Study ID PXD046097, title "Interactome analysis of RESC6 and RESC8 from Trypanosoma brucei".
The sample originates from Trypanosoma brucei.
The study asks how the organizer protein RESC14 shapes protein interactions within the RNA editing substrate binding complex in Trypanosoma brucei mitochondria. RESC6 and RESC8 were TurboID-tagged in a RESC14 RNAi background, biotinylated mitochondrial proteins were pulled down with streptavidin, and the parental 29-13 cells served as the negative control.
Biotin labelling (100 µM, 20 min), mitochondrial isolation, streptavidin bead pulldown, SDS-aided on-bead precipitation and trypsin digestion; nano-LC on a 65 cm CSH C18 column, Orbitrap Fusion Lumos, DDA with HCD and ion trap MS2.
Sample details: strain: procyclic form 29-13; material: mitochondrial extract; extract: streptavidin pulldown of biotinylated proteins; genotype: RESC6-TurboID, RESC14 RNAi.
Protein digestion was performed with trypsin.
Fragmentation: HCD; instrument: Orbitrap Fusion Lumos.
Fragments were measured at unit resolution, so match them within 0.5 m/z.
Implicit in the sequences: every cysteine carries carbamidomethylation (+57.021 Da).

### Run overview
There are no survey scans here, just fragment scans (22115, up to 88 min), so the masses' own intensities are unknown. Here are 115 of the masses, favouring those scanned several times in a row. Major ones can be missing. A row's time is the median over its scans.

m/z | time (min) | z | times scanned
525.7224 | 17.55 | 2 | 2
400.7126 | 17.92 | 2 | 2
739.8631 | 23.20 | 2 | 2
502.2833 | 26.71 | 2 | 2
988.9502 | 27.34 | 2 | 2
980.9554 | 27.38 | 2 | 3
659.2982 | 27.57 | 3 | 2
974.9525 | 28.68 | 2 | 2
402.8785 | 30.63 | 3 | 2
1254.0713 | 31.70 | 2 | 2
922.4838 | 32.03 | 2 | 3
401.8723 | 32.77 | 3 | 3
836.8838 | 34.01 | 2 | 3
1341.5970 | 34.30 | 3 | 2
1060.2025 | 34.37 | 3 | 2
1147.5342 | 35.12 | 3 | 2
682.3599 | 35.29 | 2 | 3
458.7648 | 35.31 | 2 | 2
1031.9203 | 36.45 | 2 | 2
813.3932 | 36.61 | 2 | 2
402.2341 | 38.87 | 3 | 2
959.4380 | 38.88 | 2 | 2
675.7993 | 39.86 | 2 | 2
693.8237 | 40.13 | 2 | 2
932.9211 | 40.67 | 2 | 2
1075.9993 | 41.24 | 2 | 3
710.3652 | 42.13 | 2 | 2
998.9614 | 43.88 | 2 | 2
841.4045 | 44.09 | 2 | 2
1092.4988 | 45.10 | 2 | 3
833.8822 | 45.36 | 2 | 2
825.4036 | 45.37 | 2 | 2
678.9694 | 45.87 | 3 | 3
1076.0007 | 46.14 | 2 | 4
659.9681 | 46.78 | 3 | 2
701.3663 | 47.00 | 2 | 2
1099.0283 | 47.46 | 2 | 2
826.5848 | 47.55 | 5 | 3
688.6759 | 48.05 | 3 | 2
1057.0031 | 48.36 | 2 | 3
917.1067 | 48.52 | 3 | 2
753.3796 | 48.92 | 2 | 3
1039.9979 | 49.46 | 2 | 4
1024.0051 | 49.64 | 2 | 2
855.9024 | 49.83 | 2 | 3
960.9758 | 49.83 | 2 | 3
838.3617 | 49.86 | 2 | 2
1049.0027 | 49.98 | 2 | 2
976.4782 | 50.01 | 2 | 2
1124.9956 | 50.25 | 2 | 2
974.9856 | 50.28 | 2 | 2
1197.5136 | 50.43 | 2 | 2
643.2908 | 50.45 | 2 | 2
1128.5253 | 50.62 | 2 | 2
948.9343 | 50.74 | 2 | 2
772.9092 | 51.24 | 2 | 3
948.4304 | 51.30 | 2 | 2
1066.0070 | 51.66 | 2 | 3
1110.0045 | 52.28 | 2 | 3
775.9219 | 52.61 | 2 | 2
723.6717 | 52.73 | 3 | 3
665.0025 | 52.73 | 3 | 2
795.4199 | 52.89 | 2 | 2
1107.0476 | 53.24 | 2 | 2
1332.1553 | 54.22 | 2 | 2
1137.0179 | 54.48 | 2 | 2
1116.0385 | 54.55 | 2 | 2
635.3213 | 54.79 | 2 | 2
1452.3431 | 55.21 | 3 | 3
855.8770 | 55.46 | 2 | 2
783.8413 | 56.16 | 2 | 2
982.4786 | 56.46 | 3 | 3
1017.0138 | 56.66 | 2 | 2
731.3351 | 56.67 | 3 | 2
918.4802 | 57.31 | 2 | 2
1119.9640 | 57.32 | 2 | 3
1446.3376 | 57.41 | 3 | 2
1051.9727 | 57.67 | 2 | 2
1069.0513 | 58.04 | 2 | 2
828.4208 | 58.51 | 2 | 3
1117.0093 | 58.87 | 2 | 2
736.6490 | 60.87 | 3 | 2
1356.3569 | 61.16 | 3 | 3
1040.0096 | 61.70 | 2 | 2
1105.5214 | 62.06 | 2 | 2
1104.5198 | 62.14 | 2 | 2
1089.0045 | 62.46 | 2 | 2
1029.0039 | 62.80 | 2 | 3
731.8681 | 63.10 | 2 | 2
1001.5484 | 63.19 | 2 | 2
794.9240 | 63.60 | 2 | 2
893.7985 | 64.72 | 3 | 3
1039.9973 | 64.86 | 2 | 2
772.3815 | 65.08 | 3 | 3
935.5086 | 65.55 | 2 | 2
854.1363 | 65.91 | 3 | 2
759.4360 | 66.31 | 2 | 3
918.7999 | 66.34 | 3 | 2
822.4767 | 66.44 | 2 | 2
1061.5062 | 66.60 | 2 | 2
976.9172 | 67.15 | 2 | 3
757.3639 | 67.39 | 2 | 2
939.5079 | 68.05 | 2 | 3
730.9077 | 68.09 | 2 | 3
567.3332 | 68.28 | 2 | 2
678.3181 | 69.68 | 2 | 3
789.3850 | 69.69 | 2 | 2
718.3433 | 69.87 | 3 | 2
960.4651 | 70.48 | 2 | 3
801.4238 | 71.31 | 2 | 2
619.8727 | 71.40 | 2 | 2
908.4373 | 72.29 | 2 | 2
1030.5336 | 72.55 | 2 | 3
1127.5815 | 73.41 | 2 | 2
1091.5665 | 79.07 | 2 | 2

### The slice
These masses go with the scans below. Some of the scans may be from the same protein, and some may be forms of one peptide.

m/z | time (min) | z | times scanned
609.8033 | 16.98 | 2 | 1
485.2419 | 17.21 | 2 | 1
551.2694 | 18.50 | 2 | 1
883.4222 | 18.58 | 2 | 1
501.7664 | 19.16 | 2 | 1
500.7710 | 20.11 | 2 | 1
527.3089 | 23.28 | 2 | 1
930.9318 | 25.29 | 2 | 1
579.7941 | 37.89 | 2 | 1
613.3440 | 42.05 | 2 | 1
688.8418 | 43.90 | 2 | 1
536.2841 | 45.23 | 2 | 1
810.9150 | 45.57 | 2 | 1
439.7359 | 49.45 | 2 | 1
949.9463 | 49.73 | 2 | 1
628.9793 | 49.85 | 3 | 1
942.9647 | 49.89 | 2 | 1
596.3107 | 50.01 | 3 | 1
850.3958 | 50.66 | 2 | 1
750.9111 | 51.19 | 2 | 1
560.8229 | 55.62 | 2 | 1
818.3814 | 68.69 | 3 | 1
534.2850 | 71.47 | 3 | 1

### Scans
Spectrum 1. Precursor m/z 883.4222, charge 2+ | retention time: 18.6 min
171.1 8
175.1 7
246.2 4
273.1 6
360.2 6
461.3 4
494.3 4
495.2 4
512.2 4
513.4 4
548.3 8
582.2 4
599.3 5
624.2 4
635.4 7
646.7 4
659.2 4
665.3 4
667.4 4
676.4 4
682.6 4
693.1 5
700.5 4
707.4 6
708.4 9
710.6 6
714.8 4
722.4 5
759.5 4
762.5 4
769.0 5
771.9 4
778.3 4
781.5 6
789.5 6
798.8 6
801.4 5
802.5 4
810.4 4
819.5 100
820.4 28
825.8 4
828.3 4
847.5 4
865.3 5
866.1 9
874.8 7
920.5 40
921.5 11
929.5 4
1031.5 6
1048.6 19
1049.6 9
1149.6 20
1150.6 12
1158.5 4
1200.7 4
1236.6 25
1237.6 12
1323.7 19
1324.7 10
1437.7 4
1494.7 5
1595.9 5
Best candidate: VATGNSSTQTPSSSTNAR - 99%
Source protein: RNA editing associated helicase 2 (REH2, Q581T1)
Peaks accounted for: 175.1 (y1+); 246.2 (y2+); 360.2 (y3+); 461.3 (y4+); 548.3 (y5+); 635.4 (y6+); 722.4 (y7+); 819.5 (y8+); 920.5 (y9+); 1048.6 (y10+); 1149.6 (y11+); 1236.6 (y12+); 1323.7 (y13+); 1437.7 (y14+); 1494.7 (y15+); 1595.9 (y16+); 171.1 (b2+); 801.4 (y8-H2O+); 1031.5 (y10-NH3+); 513.4 (b6-NH3+); 599.3 (b7-H2O+); 700.5 (b8-H2O+); 929.5 (b10-H2O+); 1200.7 (b13-H2O+); 820.4 (y8+ iso1); 921.5 (y9+ iso1); 1049.6 (y10+ iso1); 1150.6 (y11+ iso1); 1237.6 (y12+ iso1); 1324.7 (y13+ iso1)

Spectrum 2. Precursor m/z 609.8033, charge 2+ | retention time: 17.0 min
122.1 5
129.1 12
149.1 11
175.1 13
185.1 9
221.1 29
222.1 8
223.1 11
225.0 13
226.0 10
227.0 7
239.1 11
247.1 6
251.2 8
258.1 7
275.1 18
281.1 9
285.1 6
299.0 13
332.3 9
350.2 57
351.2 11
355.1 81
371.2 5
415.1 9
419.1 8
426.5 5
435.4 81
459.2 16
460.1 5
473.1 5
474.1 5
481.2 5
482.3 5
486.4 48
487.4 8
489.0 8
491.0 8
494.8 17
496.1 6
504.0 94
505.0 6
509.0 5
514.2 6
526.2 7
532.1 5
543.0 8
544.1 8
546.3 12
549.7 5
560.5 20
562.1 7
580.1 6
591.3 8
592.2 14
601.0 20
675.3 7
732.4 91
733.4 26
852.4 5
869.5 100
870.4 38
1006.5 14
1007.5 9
Best candidate: VLHHGENAGER - 99%
Source protein: Uncharacterized protein (Tb10.61.0190, Q387Q6)
Peaks accounted for: 175.1 (y1+); 546.3 (y5+); 675.3 (y6+); 732.4 (y7+); 869.5 (y8+); 435.4 (y8++); 1006.5 (y9+); 504.0 (y9++); 560.5 (y10++); 350.2 (b3+); 487.4 (b4+); 852.4 (y8-NH3+); 494.8 (y9-H2O++); 332.3 (b3-H2O+); 185.1 (a2+); 601.0 (precursor-H2O++); 351.2 (b3+ iso1); 733.4 (y7+ iso1); 870.4 (y8+ iso1); 1007.5 (y9+ iso1)

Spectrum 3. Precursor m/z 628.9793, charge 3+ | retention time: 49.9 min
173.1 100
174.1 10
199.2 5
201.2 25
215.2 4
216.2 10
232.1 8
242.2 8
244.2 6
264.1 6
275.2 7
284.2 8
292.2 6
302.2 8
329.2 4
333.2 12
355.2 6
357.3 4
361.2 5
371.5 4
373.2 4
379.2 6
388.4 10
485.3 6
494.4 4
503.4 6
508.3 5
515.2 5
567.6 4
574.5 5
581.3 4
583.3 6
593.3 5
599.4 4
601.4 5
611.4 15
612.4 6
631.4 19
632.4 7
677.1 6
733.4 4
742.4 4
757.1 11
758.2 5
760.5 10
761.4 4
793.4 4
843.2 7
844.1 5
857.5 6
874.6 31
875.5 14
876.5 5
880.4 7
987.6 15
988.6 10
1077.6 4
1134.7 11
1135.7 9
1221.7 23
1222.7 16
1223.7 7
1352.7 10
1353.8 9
Best candidate: SLTACMSFINEGADLKK - 99%
Source protein: Uncharacterized protein (Tb08.29H22.400, Q57W10)
Peaks accounted for: 275.2 (y2+); 388.4 (y3+); 503.4 (y4+); 574.5 (y5+); 631.4 (y6+); 760.5 (y7+); 874.6 (y8+); 987.6 (y9+); 494.4 (y9++); 1134.7 (y10+); 1221.7 (y11+); 611.4 (y11++); 1352.7 (y12+); 677.1 (y12++); 757.1 (y13++); 843.2 (y15++); 201.2 (b2+); 302.2 (b3+); 373.2 (b4+); 742.4 (y7-H2O+); 857.5 (y8-NH3+); 284.2 (b3-H2O+); 355.2 (b4-H2O+); 515.2 (b5-H2O+); 733.4 (b7-H2O+); 880.4 (b8-H2O+); 173.1 (a2+); 632.4 (y6+ iso1); 761.4 (y7+ iso1); 875.5 (y8+ iso1); 988.6 (y9+ iso1); 1135.7 (y10+ iso1); 1222.7 (y11+ iso1); 1353.8 (y12+ iso1)

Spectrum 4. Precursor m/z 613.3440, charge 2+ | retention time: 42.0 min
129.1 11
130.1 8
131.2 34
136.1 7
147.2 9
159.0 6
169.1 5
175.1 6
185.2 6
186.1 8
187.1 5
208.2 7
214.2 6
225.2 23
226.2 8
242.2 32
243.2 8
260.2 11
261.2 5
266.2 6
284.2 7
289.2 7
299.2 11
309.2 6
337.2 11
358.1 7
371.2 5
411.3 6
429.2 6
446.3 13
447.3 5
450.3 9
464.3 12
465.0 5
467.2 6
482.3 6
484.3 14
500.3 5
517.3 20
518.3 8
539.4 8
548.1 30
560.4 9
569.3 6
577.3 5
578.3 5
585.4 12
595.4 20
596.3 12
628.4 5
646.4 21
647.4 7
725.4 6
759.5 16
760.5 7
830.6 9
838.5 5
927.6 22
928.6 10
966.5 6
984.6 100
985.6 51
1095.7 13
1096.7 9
Best candidate: IQGPALEAGELK - 99%
Source protein: Uncharacterized protein (Tb10.61.0190, Q387Q6)
Peaks accounted for: 147.2 (y1+); 260.2 (y2+); 446.3 (y4+); 517.3 (y5+); 646.4 (y6+); 759.5 (y7+); 830.6 (y8+); 927.6 (y9+); 464.3 (y9++); 984.6 (y10+); 242.2 (b2+); 299.2 (b3+); 467.2 (b5+); 129.1 (y1-H2O+); 429.2 (y4-NH3+); 500.3 (y5-NH3+); 628.4 (y6-H2O+); 1095.7 (y11-NH3+); 225.2 (b2-NH3+); 450.3 (b5-NH3+); 214.2 (a2+); 447.3 (y4+ iso1); 518.3 (y5+ iso1); 647.4 (y6+ iso1); 760.5 (y7+ iso1); 928.6 (y9+ iso1); 985.6 (y10+ iso1); 1096.7 (y11-NH3+ iso1)

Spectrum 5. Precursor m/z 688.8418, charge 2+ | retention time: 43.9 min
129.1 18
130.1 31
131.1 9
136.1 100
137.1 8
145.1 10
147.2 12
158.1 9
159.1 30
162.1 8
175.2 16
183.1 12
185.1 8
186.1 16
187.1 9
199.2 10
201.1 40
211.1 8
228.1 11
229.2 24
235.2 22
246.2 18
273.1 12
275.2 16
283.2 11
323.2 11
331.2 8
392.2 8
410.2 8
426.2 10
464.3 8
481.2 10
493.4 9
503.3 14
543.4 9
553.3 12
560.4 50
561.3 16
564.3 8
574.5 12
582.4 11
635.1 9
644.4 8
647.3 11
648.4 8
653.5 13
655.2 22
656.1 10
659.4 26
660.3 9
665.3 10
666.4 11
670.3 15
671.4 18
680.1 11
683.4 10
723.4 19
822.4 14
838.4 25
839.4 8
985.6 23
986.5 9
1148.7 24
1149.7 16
Best candidate: EVYFDGLYDKK - 99%
Source protein: Uncharacterized protein (Tb10.61.0190, Q387Q6)
Peaks accounted for: 147.2 (y1+); 275.2 (y2+); 553.3 (y4+); 666.4 (y5+); 723.4 (y6+); 838.4 (y7+); 985.6 (y8+); 493.4 (y8++); 1148.7 (y9+); 229.2 (b2+); 392.2 (b3+); 129.1 (y1-H2O+); 130.1 (y1-NH3+); 410.2 (y7-H2O++); 211.1 (b2-H2O+); 201.1 (a2+); 683.4 (a6+); 680.1 (precursor-H2O++); 136.1 (Y immonium); 839.4 (y7+ iso1); 986.5 (y8+ iso1); 1149.7 (y9+ iso1)

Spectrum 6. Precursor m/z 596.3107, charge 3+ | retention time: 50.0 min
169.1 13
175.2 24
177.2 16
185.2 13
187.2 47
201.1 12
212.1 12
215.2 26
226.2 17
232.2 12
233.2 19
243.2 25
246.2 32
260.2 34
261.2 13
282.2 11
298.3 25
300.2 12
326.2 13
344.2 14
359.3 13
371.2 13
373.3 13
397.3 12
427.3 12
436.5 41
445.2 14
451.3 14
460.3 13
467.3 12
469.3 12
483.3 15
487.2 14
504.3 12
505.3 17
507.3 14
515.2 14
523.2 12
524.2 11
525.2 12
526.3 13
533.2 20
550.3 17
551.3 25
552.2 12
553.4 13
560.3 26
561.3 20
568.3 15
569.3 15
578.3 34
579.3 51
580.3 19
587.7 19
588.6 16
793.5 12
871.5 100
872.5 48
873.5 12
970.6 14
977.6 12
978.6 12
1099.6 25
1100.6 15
Best candidate: VCLTTIEVPGHEYLR - 99%
Source protein: RNA editing associated helicase 2 (REH2, Q581T1)
Peaks accounted for: 175.2 (y1+); 451.3 (y3+); 226.2 (y3++); 580.3 (y4+); 359.3 (y5++); 871.5 (y7+); 436.5 (y7++); 970.6 (y8+); 1099.6 (y9+); 550.3 (y9++); 260.2 (b2+); 373.3 (b3+); 187.2 (b3++); 507.3 (b9++); 232.2 (a2+); 872.5 (y7+ iso1); 1100.6 (y9+ iso1)

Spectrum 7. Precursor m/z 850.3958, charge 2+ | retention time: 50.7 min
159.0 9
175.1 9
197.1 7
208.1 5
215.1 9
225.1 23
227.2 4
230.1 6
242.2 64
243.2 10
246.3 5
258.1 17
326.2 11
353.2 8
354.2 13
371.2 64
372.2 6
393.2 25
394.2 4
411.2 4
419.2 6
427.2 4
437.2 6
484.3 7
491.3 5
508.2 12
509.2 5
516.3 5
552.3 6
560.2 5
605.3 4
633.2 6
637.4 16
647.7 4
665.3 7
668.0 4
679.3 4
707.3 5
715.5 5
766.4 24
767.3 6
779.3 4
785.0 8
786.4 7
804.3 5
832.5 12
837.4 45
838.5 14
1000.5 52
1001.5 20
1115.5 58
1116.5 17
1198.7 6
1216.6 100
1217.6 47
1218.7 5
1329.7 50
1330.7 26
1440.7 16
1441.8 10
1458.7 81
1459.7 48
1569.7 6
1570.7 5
Best candidate: LQELTDYAEEDFAR - 99%
Source protein: Uncharacterized protein (Tb10.61.0190, Q387Q6)
Peaks accounted for: 175.1 (y1+); 246.3 (y2+); 393.2 (y3+); 508.2 (y4+); 637.4 (y5+); 766.4 (y6+); 837.4 (y7+); 419.2 (y7++); 1000.5 (y8+); 1115.5 (y9+); 1216.6 (y10+); 1329.7 (y11+); 665.3 (y11++); 1458.7 (y12+); 242.2 (b2+); 371.2 (b3+); 484.3 (b4+); 491.3 (y4-NH3+); 1198.7 (y10-H2O+); 1440.7 (y12-H2O+); 1569.7 (y13-NH3+); 785.0 (y13-H2O++); 225.1 (b2-NH3+); 353.2 (b3-H2O+); 354.2 (b3-NH3+); 372.2 (b3+ iso1); 394.2 (y3+ iso1); 509.2 (y4+ iso1); 767.3 (y6+ iso1); 838.5 (y7+ iso1); 1001.5 (y8+ iso1); 1116.5 (y9+ iso1); 1217.6 (y10+ iso1); 1330.7 (y11+ iso1); 1441.8 (y12-H2O+ iso1); 1459.7 (y12+ iso1); 1570.7 (y13-NH3+ iso1)

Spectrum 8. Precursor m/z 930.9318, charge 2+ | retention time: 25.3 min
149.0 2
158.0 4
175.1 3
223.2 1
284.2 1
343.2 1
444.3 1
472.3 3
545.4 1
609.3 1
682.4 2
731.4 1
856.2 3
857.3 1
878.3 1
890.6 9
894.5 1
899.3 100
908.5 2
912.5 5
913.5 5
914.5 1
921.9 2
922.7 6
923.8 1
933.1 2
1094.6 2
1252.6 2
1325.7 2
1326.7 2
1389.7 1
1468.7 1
Best candidate: RGEEPLPEQSESEM[Oxidation]AR - 90%
Source protein: Uncharacterized protein (Tb08.29H22.400, Q57W10)
Peaks accounted for: 175.1 (y1+); 609.3 (y5+); 472.3 (b4+); 682.4 (b6+); 908.5 (b8+); 1252.6 (b11+); 1468.7 (b13+); 158.0 (y1-NH3+); 890.6 (b8-H2O+); 921.9 (precursor-H2O++)

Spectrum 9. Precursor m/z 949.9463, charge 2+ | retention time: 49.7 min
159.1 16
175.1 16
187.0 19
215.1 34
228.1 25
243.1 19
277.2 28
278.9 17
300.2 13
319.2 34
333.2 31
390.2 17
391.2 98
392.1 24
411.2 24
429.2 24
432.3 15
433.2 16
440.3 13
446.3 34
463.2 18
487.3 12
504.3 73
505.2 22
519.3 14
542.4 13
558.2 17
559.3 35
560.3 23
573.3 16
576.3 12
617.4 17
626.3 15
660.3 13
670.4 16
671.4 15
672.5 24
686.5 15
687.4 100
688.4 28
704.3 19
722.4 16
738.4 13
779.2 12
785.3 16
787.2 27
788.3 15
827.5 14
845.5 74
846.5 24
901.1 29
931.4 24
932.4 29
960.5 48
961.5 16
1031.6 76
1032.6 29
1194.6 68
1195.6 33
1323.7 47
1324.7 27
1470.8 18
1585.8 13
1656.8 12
Best candidate: EIADFEYADGTPASISGR - 99%
Source protein: Uncharacterized protein (Tb11.02.2250, Q385V2)
Peaks accounted for: 175.1 (y1+); 319.2 (y3+); 432.3 (y4+); 519.3 (y5+); 687.4 (y7+); 845.5 (y9+); 960.5 (y10+); 1031.6 (y11+); 1194.6 (y12+); 1323.7 (y13+); 1470.8 (y14+); 1585.8 (y15+); 1656.8 (y16+); 243.1 (b2+); 429.2 (b4+); 576.3 (b5+); 573.3 (y6-NH3+); 670.4 (y7-NH3+); 827.5 (y9-H2O+); 411.2 (b4-H2O+); 558.2 (b5-H2O+); 215.1 (a2+); 688.4 (y7+ iso1); 846.5 (y9+ iso1); 961.5 (y10+ iso1); 1032.6 (y11+ iso1); 1195.6 (y12+ iso1); 1324.7 (y13+ iso1)

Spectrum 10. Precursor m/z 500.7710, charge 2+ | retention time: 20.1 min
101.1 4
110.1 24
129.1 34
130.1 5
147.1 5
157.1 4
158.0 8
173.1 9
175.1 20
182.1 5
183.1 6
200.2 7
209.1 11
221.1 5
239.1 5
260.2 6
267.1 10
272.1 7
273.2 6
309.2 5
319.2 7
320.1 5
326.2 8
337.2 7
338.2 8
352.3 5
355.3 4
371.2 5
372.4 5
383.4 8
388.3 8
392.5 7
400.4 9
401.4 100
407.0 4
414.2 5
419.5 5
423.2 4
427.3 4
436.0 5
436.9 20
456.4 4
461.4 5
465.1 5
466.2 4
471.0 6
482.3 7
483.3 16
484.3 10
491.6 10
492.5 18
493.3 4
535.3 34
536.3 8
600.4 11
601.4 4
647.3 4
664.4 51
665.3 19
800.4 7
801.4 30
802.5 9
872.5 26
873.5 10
Best candidate: KAHEFVNR - 99%
Source protein: Uncharacterized protein (Tb08.29H22.400, Q57W10)
Peaks accounted for: 175.1 (y1+); 388.3 (y3+); 535.3 (y4+); 664.4 (y5+); 801.4 (y6+); 401.4 (y6++); 872.5 (y7+); 436.9 (y7++); 200.2 (b2+); 337.2 (b3+); 157.1 (y1-H2O+); 158.0 (y1-NH3+); 272.1 (y2-NH3+); 371.2 (y3-NH3+); 647.3 (y5-NH3+); 182.1 (b2-H2O+); 183.1 (b2-NH3+); 319.2 (b3-H2O+); 101.1 (a1+); 309.2 (a3+); 491.6 (precursor-H2O++); 110.1 (H immonium); 536.3 (y4+ iso1); 665.3 (y5+ iso1); 802.5 (y6+ iso1); 873.5 (y7+ iso1)

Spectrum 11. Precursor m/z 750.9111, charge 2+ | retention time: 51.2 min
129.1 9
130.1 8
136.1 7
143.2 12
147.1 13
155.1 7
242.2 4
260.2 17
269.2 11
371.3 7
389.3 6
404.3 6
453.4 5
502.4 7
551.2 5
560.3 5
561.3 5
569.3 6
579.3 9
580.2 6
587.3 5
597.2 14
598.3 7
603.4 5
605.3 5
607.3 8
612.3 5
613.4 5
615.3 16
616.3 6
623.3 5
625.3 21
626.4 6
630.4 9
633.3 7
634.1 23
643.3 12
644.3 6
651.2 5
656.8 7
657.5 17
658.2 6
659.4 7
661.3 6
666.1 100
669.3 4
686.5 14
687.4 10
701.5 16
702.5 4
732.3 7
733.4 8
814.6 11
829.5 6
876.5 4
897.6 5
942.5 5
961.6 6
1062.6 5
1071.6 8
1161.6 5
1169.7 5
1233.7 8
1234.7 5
Best candidate: GLPGNTM[Oxidation]LAQLELK - 99%
Source protein: GTP-binding protein, putative (Tb10.6k15.3230, Q38AM0)
Peaks accounted for: 147.1 (y1+); 260.2 (y2+); 389.3 (y3+); 502.4 (y4+); 630.4 (y5+); 701.5 (y6+); 814.6 (y7+); 961.6 (y8+); 1062.6 (y9+); 1233.7 (y11+); 666.1 (y12++); 129.1 (y1-H2O+); 242.2 (y2-H2O+); 371.3 (y3-H2O+); 669.3 (b7-H2O+); 143.2 (a2+); 659.4 (a7+); 702.5 (y6+ iso1); 1234.7 (y11+ iso1)

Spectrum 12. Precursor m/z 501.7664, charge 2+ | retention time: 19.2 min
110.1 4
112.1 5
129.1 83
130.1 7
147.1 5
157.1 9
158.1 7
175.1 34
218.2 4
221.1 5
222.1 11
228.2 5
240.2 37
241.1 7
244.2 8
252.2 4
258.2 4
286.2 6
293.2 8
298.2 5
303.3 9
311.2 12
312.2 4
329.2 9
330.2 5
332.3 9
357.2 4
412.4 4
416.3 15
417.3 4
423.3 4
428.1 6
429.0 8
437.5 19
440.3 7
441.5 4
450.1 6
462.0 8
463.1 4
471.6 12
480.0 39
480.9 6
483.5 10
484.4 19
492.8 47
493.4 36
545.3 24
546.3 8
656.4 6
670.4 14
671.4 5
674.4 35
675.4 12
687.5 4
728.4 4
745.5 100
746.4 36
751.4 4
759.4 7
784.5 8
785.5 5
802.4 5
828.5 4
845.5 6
Best candidate: EKAEELQR - 99%
Source protein: GTP-binding protein, putative (Tb10.6k15.3230, Q38AM0)
Peaks accounted for: 175.1 (y1+); 303.3 (y2+); 416.3 (y3+); 545.3 (y4+); 674.4 (y5+); 745.5 (y6+); 437.5 (y7++); 258.2 (b2+); 329.2 (b3+); 828.5 (b7+); 157.1 (y1-H2O+); 286.2 (y2-NH3+); 656.4 (y5-H2O+); 728.4 (y6-NH3+); 240.2 (b2-H2O+); 311.2 (b3-H2O+); 440.3 (b4-H2O+); 492.8 (precursor-H2O++); 417.3 (y3+ iso1); 546.3 (y4+ iso1); 675.4 (y5+ iso1); 746.4 (y6+ iso1)

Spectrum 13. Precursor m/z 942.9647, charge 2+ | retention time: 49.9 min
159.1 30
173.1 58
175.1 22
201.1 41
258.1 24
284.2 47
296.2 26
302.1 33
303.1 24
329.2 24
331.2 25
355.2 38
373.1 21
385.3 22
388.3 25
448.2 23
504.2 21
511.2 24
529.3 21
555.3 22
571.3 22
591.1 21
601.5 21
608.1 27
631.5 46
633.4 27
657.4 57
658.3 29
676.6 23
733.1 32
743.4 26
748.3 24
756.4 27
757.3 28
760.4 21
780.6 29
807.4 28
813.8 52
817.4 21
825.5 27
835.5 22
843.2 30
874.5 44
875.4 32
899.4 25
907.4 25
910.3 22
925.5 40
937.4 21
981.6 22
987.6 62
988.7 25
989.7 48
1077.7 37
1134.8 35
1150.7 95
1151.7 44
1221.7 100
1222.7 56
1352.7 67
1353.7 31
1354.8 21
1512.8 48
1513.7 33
The same neutral mass as scan 3, at another charge and at about the same time. Shared peaks include that scan's y6+, y7+, y8+, y9+, y10+, y11+, y12+ and y15++.
Best candidate: SLTACMSFINEGADLKK - 99%
Source protein: Uncharacterized protein (Tb08.29H22.400, Q57W10)
Peaks accounted for: 388.3 (y3+); 631.5 (y6+); 760.4 (y7+); 874.5 (y8+); 987.6 (y9+); 1134.8 (y10+); 1221.7 (y11+); 1352.7 (y12+); 1512.8 (y13+); 843.2 (y15++); 899.4 (y16++); 201.1 (b2+); 302.1 (b3+); 743.4 (y7-NH3+); 284.2 (b3-H2O+); 355.2 (b4-H2O+); 173.1 (a2+); 988.7 (y9+ iso1); 1222.7 (y11+ iso1); 1353.7 (y12+ iso1); 1513.7 (y13+ iso1)

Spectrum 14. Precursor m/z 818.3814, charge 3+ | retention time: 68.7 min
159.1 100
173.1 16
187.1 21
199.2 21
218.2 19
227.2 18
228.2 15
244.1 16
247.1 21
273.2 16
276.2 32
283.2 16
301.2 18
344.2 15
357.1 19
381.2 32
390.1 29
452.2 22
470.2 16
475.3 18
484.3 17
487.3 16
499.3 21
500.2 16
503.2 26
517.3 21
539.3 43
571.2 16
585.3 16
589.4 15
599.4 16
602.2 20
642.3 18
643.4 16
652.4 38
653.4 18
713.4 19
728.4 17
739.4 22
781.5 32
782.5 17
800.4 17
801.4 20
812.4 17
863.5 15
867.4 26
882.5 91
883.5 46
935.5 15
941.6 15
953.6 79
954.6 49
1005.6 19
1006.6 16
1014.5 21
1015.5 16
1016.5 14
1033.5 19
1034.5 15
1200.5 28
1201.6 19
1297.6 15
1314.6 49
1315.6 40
Best candidate: DCNIVHQFGENWATELSAYAK - 99%
Source protein: Uncharacterized protein (Tb10.6k15.0480, Q389Z3)
Peaks accounted for: 218.2 (y2+); 381.2 (y3+); 452.2 (y4+); 539.3 (y5+); 652.4 (y6+); 781.5 (y7+); 882.5 (y8+); 953.6 (y9+); 276.2 (b2+); 390.1 (b3+); 503.2 (b4+); 602.2 (b5+); 739.4 (b6+); 867.4 (b7+); 1014.5 (b8+); 1200.5 (b10+); 1314.6 (b11+); 935.5 (y9-H2O+); 585.3 (b5-NH3+); 1297.6 (b11-NH3+); 812.4 (precursor-H2O+++); 159.1 (W immonium); 653.4 (y6+ iso1); 782.5 (y7+ iso1); 883.5 (y8+ iso1); 954.6 (y9+ iso1); 1015.5 (b8+ iso1); 1201.6 (b10+ iso1); 1315.6 (b11+ iso1)

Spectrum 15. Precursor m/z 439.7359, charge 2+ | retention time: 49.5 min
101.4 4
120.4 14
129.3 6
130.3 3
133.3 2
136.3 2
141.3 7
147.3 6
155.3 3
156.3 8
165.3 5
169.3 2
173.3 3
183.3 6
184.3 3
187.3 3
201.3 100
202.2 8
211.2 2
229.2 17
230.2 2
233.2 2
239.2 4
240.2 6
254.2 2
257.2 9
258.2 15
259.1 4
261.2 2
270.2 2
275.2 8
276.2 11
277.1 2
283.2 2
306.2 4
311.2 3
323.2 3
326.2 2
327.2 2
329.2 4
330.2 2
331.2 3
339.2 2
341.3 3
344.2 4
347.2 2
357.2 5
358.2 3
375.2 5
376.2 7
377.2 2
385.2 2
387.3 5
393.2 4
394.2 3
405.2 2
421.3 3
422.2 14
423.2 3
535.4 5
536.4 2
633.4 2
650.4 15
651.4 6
Best candidate: DIDLFQK - 99%
Source protein: Uncharacterized protein (Tb08.29H22.400, Q57W10)
Peaks accounted for: 147.3 (y1+); 275.2 (y2+); 422.2 (y3+); 535.4 (y4+); 650.4 (y5+); 229.2 (b2+); 344.2 (b3+); 257.2 (y2-H2O+); 258.2 (y2-NH3+); 633.4 (y5-NH3+); 326.2 (b3-H2O+); 201.3 (a2+); 423.2 (y3+ iso1); 536.4 (y4+ iso1); 651.4 (y5+ iso1)

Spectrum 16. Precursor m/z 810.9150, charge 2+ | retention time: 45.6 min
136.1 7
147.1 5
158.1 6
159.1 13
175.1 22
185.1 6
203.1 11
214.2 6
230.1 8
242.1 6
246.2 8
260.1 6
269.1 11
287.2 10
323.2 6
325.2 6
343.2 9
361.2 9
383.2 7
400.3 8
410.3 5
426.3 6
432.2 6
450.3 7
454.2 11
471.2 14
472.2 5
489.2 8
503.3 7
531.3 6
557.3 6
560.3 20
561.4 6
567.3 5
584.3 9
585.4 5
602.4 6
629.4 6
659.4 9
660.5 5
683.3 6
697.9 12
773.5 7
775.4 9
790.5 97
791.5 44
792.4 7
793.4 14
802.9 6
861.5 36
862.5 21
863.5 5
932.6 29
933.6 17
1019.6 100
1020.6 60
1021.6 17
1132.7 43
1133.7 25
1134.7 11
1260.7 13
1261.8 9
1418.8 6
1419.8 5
Best candidate: AMGTQISAAPGSVGFAR - 99%
Source protein: GTP-binding protein, putative (Tb10.6k15.3230, Q38AM0)
Peaks accounted for: 246.2 (y2+); 450.3 (y4+); 790.5 (y8+); 861.5 (y9+); 932.6 (y10+); 1019.6 (y11+); 1132.7 (y12+); 1260.7 (y13+); 775.4 (y16++); 203.1 (b2+); 260.1 (b3+); 361.2 (b4+); 489.2 (b5+); 602.4 (b6+); 158.1 (y1-NH3+); 432.2 (y4-H2O+); 531.3 (y5-H2O+); 773.5 (y8-NH3+); 185.1 (b2-H2O+); 242.1 (b3-H2O+); 343.2 (b4-H2O+); 471.2 (b5-H2O+); 584.3 (b6-H2O+); 175.1 (y1+ or a2+); 791.5 (y8+ iso1); 862.5 (y9+ iso1); 933.6 (y10+ iso1); 1020.6 (y11+ iso1); 1133.7 (y12+ iso1); 1261.8 (y13+ iso1)

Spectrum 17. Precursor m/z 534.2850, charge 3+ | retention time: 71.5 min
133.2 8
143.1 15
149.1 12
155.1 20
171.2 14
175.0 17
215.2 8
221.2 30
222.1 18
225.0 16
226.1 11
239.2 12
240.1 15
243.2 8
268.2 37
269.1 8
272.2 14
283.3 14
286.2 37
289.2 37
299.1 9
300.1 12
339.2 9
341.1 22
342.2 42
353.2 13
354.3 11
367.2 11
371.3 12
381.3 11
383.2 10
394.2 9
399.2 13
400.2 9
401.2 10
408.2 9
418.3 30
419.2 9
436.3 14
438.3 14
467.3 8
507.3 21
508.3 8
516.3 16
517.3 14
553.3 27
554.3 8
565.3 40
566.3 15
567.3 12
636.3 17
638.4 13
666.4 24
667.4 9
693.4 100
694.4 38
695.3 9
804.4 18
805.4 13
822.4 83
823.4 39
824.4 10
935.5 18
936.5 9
Best candidate: VADLPGLIEGAFENR - 99%
Source protein: GTP-binding protein, putative (Tb10.6k15.3230, Q38AM0)
Peaks accounted for: 175.0 (y1+); 289.2 (y2+); 418.3 (y3+); 565.3 (y4+); 283.3 (y4++); 636.3 (y5+); 693.4 (y6+); 822.4 (y7+); 935.5 (y8+); 171.2 (b2+); 286.2 (b3+); 399.2 (b4+); 666.4 (b7+); 272.2 (y2-NH3+); 401.2 (y3-NH3+); 268.2 (b3-H2O+); 143.1 (a2+); 371.3 (a4+); 381.3 (b8-H2O++ or b4-H2O+); 553.3 (b6+ or y10++); 419.2 (y3+ iso1); 566.3 (y4+ iso1); 667.4 (b7+ iso1); 694.4 (y6+ iso1); 823.4 (y7+ iso1); 936.5 (y8+ iso1)

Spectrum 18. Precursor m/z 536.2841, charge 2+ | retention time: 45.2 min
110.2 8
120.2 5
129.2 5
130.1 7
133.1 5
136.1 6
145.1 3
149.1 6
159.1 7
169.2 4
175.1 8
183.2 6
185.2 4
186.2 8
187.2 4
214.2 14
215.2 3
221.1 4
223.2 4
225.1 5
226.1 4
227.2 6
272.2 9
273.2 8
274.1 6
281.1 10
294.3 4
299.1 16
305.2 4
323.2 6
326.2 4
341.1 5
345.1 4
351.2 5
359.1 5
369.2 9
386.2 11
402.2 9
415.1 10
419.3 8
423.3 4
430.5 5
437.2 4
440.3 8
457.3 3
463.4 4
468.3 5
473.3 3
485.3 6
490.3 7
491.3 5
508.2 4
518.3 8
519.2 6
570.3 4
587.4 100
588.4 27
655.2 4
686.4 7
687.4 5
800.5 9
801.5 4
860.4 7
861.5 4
Best candidate: GDVNVPAPFR - 99%
Source protein: Uncharacterized protein (Tb10.61.0190, Q387Q6)
Peaks accounted for: 175.1 (y1+); 419.3 (y3+); 490.3 (y4+); 587.4 (y5+); 686.4 (y6+); 800.5 (y7+); 272.2 (b3+); 386.2 (b4+); 485.3 (b5+); 305.2 (y2-NH3+); 402.2 (y3-NH3+); 473.3 (y4-NH3+); 570.3 (y5-NH3+); 369.2 (b4-NH3+); 468.3 (b5-NH3+); 145.1 (a2+); 457.3 (a5+); 120.2 (F immonium); 588.4 (y5+ iso1); 801.5 (y7+ iso1)

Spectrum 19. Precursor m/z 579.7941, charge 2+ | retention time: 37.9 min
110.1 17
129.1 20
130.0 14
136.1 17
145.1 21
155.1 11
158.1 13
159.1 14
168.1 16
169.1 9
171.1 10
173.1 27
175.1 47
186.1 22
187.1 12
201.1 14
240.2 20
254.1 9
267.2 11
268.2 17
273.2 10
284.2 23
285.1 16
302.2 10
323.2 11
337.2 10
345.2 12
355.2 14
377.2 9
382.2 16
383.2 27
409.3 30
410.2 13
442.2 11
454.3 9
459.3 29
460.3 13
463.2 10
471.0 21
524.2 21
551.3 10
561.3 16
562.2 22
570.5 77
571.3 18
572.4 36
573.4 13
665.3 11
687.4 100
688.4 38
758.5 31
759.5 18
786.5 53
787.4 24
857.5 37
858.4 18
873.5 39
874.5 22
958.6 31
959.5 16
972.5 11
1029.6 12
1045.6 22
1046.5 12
Best candidate: LSTAVYDAYR - 99%
Source protein: Uncharacterized protein (Tb10.61.0190, Q387Q6)
Peaks accounted for: 175.1 (y1+); 409.3 (y3+); 524.2 (y4+); 687.4 (y5+); 786.5 (y6+); 857.5 (y7+); 958.6 (y8+); 1045.6 (y9+); 201.1 (b2+); 302.2 (b3+); 158.1 (y1-NH3+); 284.2 (b3-H2O+); 355.2 (b4-H2O+); 454.3 (b5-H2O+); 173.1 (a2+); 345.2 (a4+); 570.5 (precursor-H2O++); 136.1 (Y immonium); 688.4 (y5+ iso1); 787.4 (y6+ iso1); 858.4 (y7+ iso1); 959.5 (y8+ iso1); 1046.5 (y9+ iso1)

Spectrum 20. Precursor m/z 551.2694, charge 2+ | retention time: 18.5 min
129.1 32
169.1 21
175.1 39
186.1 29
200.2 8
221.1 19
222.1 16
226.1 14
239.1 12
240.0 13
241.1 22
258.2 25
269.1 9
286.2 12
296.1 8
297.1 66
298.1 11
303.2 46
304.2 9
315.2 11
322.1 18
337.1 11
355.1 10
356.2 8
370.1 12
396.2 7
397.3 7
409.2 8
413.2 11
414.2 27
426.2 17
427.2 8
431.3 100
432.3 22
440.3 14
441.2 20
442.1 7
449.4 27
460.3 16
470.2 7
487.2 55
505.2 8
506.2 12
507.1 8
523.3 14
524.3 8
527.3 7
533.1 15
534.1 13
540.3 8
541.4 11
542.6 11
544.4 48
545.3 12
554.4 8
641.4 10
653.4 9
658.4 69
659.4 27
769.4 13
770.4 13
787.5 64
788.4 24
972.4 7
Best candidate: EGQENIQQR - 99%
Source protein: Uncharacterized protein (Tb08.29H22.400, Q57W10)
Peaks accounted for: 175.1 (y1+); 303.2 (y2+); 431.3 (y3+); 544.4 (y4+); 658.4 (y5+); 787.5 (y6+); 972.4 (y8+); 487.2 (y8++); 315.2 (b3+); 286.2 (y2-NH3+); 413.2 (y3-H2O+); 414.2 (y3-NH3+); 527.3 (y4-NH3+); 641.4 (y5-NH3+); 169.1 (b2-H2O+); 297.1 (b3-H2O+); 426.2 (b4-H2O+); 540.3 (b5-H2O+); 653.4 (b6-H2O+); 432.3 (y3+ iso1); 545.3 (y4+ iso1); 659.4 (y5+ iso1); 788.4 (y6+ iso1)

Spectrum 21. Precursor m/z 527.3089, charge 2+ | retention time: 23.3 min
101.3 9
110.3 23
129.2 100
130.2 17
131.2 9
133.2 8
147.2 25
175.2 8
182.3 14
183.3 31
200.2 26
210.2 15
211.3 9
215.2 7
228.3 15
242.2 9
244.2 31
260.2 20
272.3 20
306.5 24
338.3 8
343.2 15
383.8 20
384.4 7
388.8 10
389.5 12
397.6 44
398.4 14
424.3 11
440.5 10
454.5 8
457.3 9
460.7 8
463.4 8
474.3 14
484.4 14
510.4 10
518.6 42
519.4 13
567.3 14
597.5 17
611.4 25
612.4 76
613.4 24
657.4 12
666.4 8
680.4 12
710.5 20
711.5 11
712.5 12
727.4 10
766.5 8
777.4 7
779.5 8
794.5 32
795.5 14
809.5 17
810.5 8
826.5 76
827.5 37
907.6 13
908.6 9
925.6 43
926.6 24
Best candidate: KVNDLSHIK - 99%
Source protein: GTP-binding protein, putative (Tb10.6k15.3230, Q38AM0)
Peaks accounted for: 147.2 (y1+); 260.2 (y2+); 484.4 (y4+); 597.5 (y5+); 712.5 (y6+); 826.5 (y7+); 925.6 (y8+); 463.4 (y8++); 228.3 (b2+); 457.3 (b4+); 657.4 (b6+); 794.5 (b7+); 907.6 (b8+); 129.2 (y1-H2O+); 242.2 (y2-H2O+); 809.5 (y7-NH3+); 210.2 (b2-H2O+); 777.4 (b7-NH3+); 200.2 (a2+); 766.5 (a7+); 454.5 (b8++ or y8-H2O++); 518.6 (precursor-H2O++); 110.3 (H immonium); 795.5 (b7+ iso1); 810.5 (y7-NH3+ iso1); 827.5 (y7+ iso1); 926.6 (y8+ iso1)

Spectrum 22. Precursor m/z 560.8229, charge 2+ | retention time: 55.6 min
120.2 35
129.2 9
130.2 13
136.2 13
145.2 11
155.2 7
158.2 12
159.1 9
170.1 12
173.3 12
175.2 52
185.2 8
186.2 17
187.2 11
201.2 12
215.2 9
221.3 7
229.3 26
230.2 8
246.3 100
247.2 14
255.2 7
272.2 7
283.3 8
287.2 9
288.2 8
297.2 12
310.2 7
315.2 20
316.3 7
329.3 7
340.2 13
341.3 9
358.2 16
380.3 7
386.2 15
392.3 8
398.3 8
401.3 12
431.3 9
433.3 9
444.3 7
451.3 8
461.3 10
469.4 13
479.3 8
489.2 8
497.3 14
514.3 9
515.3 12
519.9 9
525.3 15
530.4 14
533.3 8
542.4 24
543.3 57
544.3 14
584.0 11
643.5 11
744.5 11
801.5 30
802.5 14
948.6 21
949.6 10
Best candidate: ATFGTLELIR - 99%
Source protein: RNA editing associated helicase 2 (REH2, Q581T1)
Peaks accounted for: 175.2 (y1+); 401.3 (y3+); 530.4 (y4+); 643.5 (y5+); 744.5 (y6+); 801.5 (y7+); 948.6 (y8+); 173.3 (b2+); 158.2 (y1-NH3+); 155.2 (b2-H2O+); 145.2 (a2+); 120.2 (F immonium); 802.5 (y7+ iso1); 949.6 (y8+ iso1)

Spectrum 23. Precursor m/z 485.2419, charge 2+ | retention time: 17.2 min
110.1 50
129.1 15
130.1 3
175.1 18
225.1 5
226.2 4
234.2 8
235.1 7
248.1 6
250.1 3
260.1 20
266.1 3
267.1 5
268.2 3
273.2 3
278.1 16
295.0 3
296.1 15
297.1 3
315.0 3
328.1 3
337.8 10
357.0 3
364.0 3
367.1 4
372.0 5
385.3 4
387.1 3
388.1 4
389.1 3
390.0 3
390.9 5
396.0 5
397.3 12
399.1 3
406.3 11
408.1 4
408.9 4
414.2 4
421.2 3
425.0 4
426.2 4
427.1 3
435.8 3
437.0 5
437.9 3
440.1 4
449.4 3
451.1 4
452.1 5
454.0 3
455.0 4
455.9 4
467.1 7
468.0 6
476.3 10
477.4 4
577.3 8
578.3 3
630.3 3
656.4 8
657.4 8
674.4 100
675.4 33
Best candidate: ASHPTSVDR - 98%
Source protein: Uncharacterized protein (Tb10.61.0190, Q387Q6)
Peaks accounted for: 175.1 (y1+); 577.3 (y5+); 674.4 (y6+); 337.8 (y6++); 406.3 (y7++); 296.1 (b3+); 273.2 (y2-NH3+); 656.4 (y6-H2O+); 657.4 (y6-NH3+); 397.3 (y7-H2O++); 278.1 (b3-H2O+); 110.1 (H immonium); 578.3 (y5+ iso1); 675.4 (y6+ iso1)

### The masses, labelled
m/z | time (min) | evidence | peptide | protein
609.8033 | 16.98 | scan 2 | VLHHGENAGER | Uncharacterized protein (Q387Q6)
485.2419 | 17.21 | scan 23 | ASHPTSVDR | Uncharacterized protein (Q387Q6)
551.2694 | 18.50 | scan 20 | EGQENIQQR | Tb08.29H22.400
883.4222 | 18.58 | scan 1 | VATGNSSTQTPSSSTNAR | REH2
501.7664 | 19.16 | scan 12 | EKAEELQR | GTP-binding protein, putative (Q38AM0)
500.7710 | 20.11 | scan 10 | KAHEFVNR | Tb08.29H22.400
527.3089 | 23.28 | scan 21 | KVNDLSHIK | GTP-binding protein, putative (Q38AM0)
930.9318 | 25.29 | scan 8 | RGEEPLPEQSESEM[Oxidation]AR | Tb08.29H22.400
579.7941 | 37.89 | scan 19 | LSTAVYDAYR | Uncharacterized protein (Q387Q6)
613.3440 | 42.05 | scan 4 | IQGPALEAGELK | Uncharacterized protein (Q387Q6)
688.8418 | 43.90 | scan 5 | EVYFDGLYDKK | Uncharacterized protein (Q387Q6)
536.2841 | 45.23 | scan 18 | GDVNVPAPFR | Uncharacterized protein (Q387Q6)
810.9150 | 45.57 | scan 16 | AMGTQISAAPGSVGFAR | GTP-binding protein, putative (Q38AM0)
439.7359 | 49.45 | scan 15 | DIDLFQK | Tb08.29H22.400
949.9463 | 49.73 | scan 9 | EIADFEYADGTPASISGR | Uncharacterized protein (Q385V2)
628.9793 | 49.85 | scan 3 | SLTACMSFINEGADLKK | Tb08.29H22.400
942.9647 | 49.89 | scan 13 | SLTACMSFINEGADLKK | Tb08.29H22.400
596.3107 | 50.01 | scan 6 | VCLTTIEVPGHEYLR | REH2
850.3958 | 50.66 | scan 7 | LQELTDYAEEDFAR | Uncharacterized protein (Q387Q6)
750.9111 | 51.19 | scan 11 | GLPGNTM[Oxidation]LAQLELK | GTP-binding protein, putative (Q38AM0)
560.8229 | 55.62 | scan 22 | ATFGTLELIR | REH2
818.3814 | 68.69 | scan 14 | DCNIVHQFGENWATELSAYAK | Uncharacterized protein (Q389Z3)
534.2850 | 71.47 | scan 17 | VADLPGLIEGAFENR | GTP-binding protein, putative (Q38AM0)

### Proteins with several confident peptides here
- Scans 1, 6 and 22: 3 peptides of RNA editing associated helicase 2 (REH2, Q581T1). These scans cover residues 527-544, 1056-1070 and 2066-2075 of its 2167 residues.
- Scans 2, 4, 5, 7, 18, 19 and 23: 7 peptides of Uncharacterized protein (Tb10.61.0190, Q387Q6). These scans cover residues 125-135, 327-336, 362-375, 625-635, 687-705 and 755-766 of its 803 residues.
- Scans 3, 8, 10, 13, 15 and 20: 5 peptides of Uncharacterized protein (Tb08.29H22.400, Q57W10). These scans cover residues 51-66, 197-205, 232-239, 243-249 and 301-317 of its 410 residues.
- Scans 11, 12, 16, 17 and 21: 5 peptides of GTP-binding protein, putative (Tb10.6k15.3230, Q38AM0). These scans cover residues 66-91, 159-172, 226-240 and 320-327 of its 472 residues.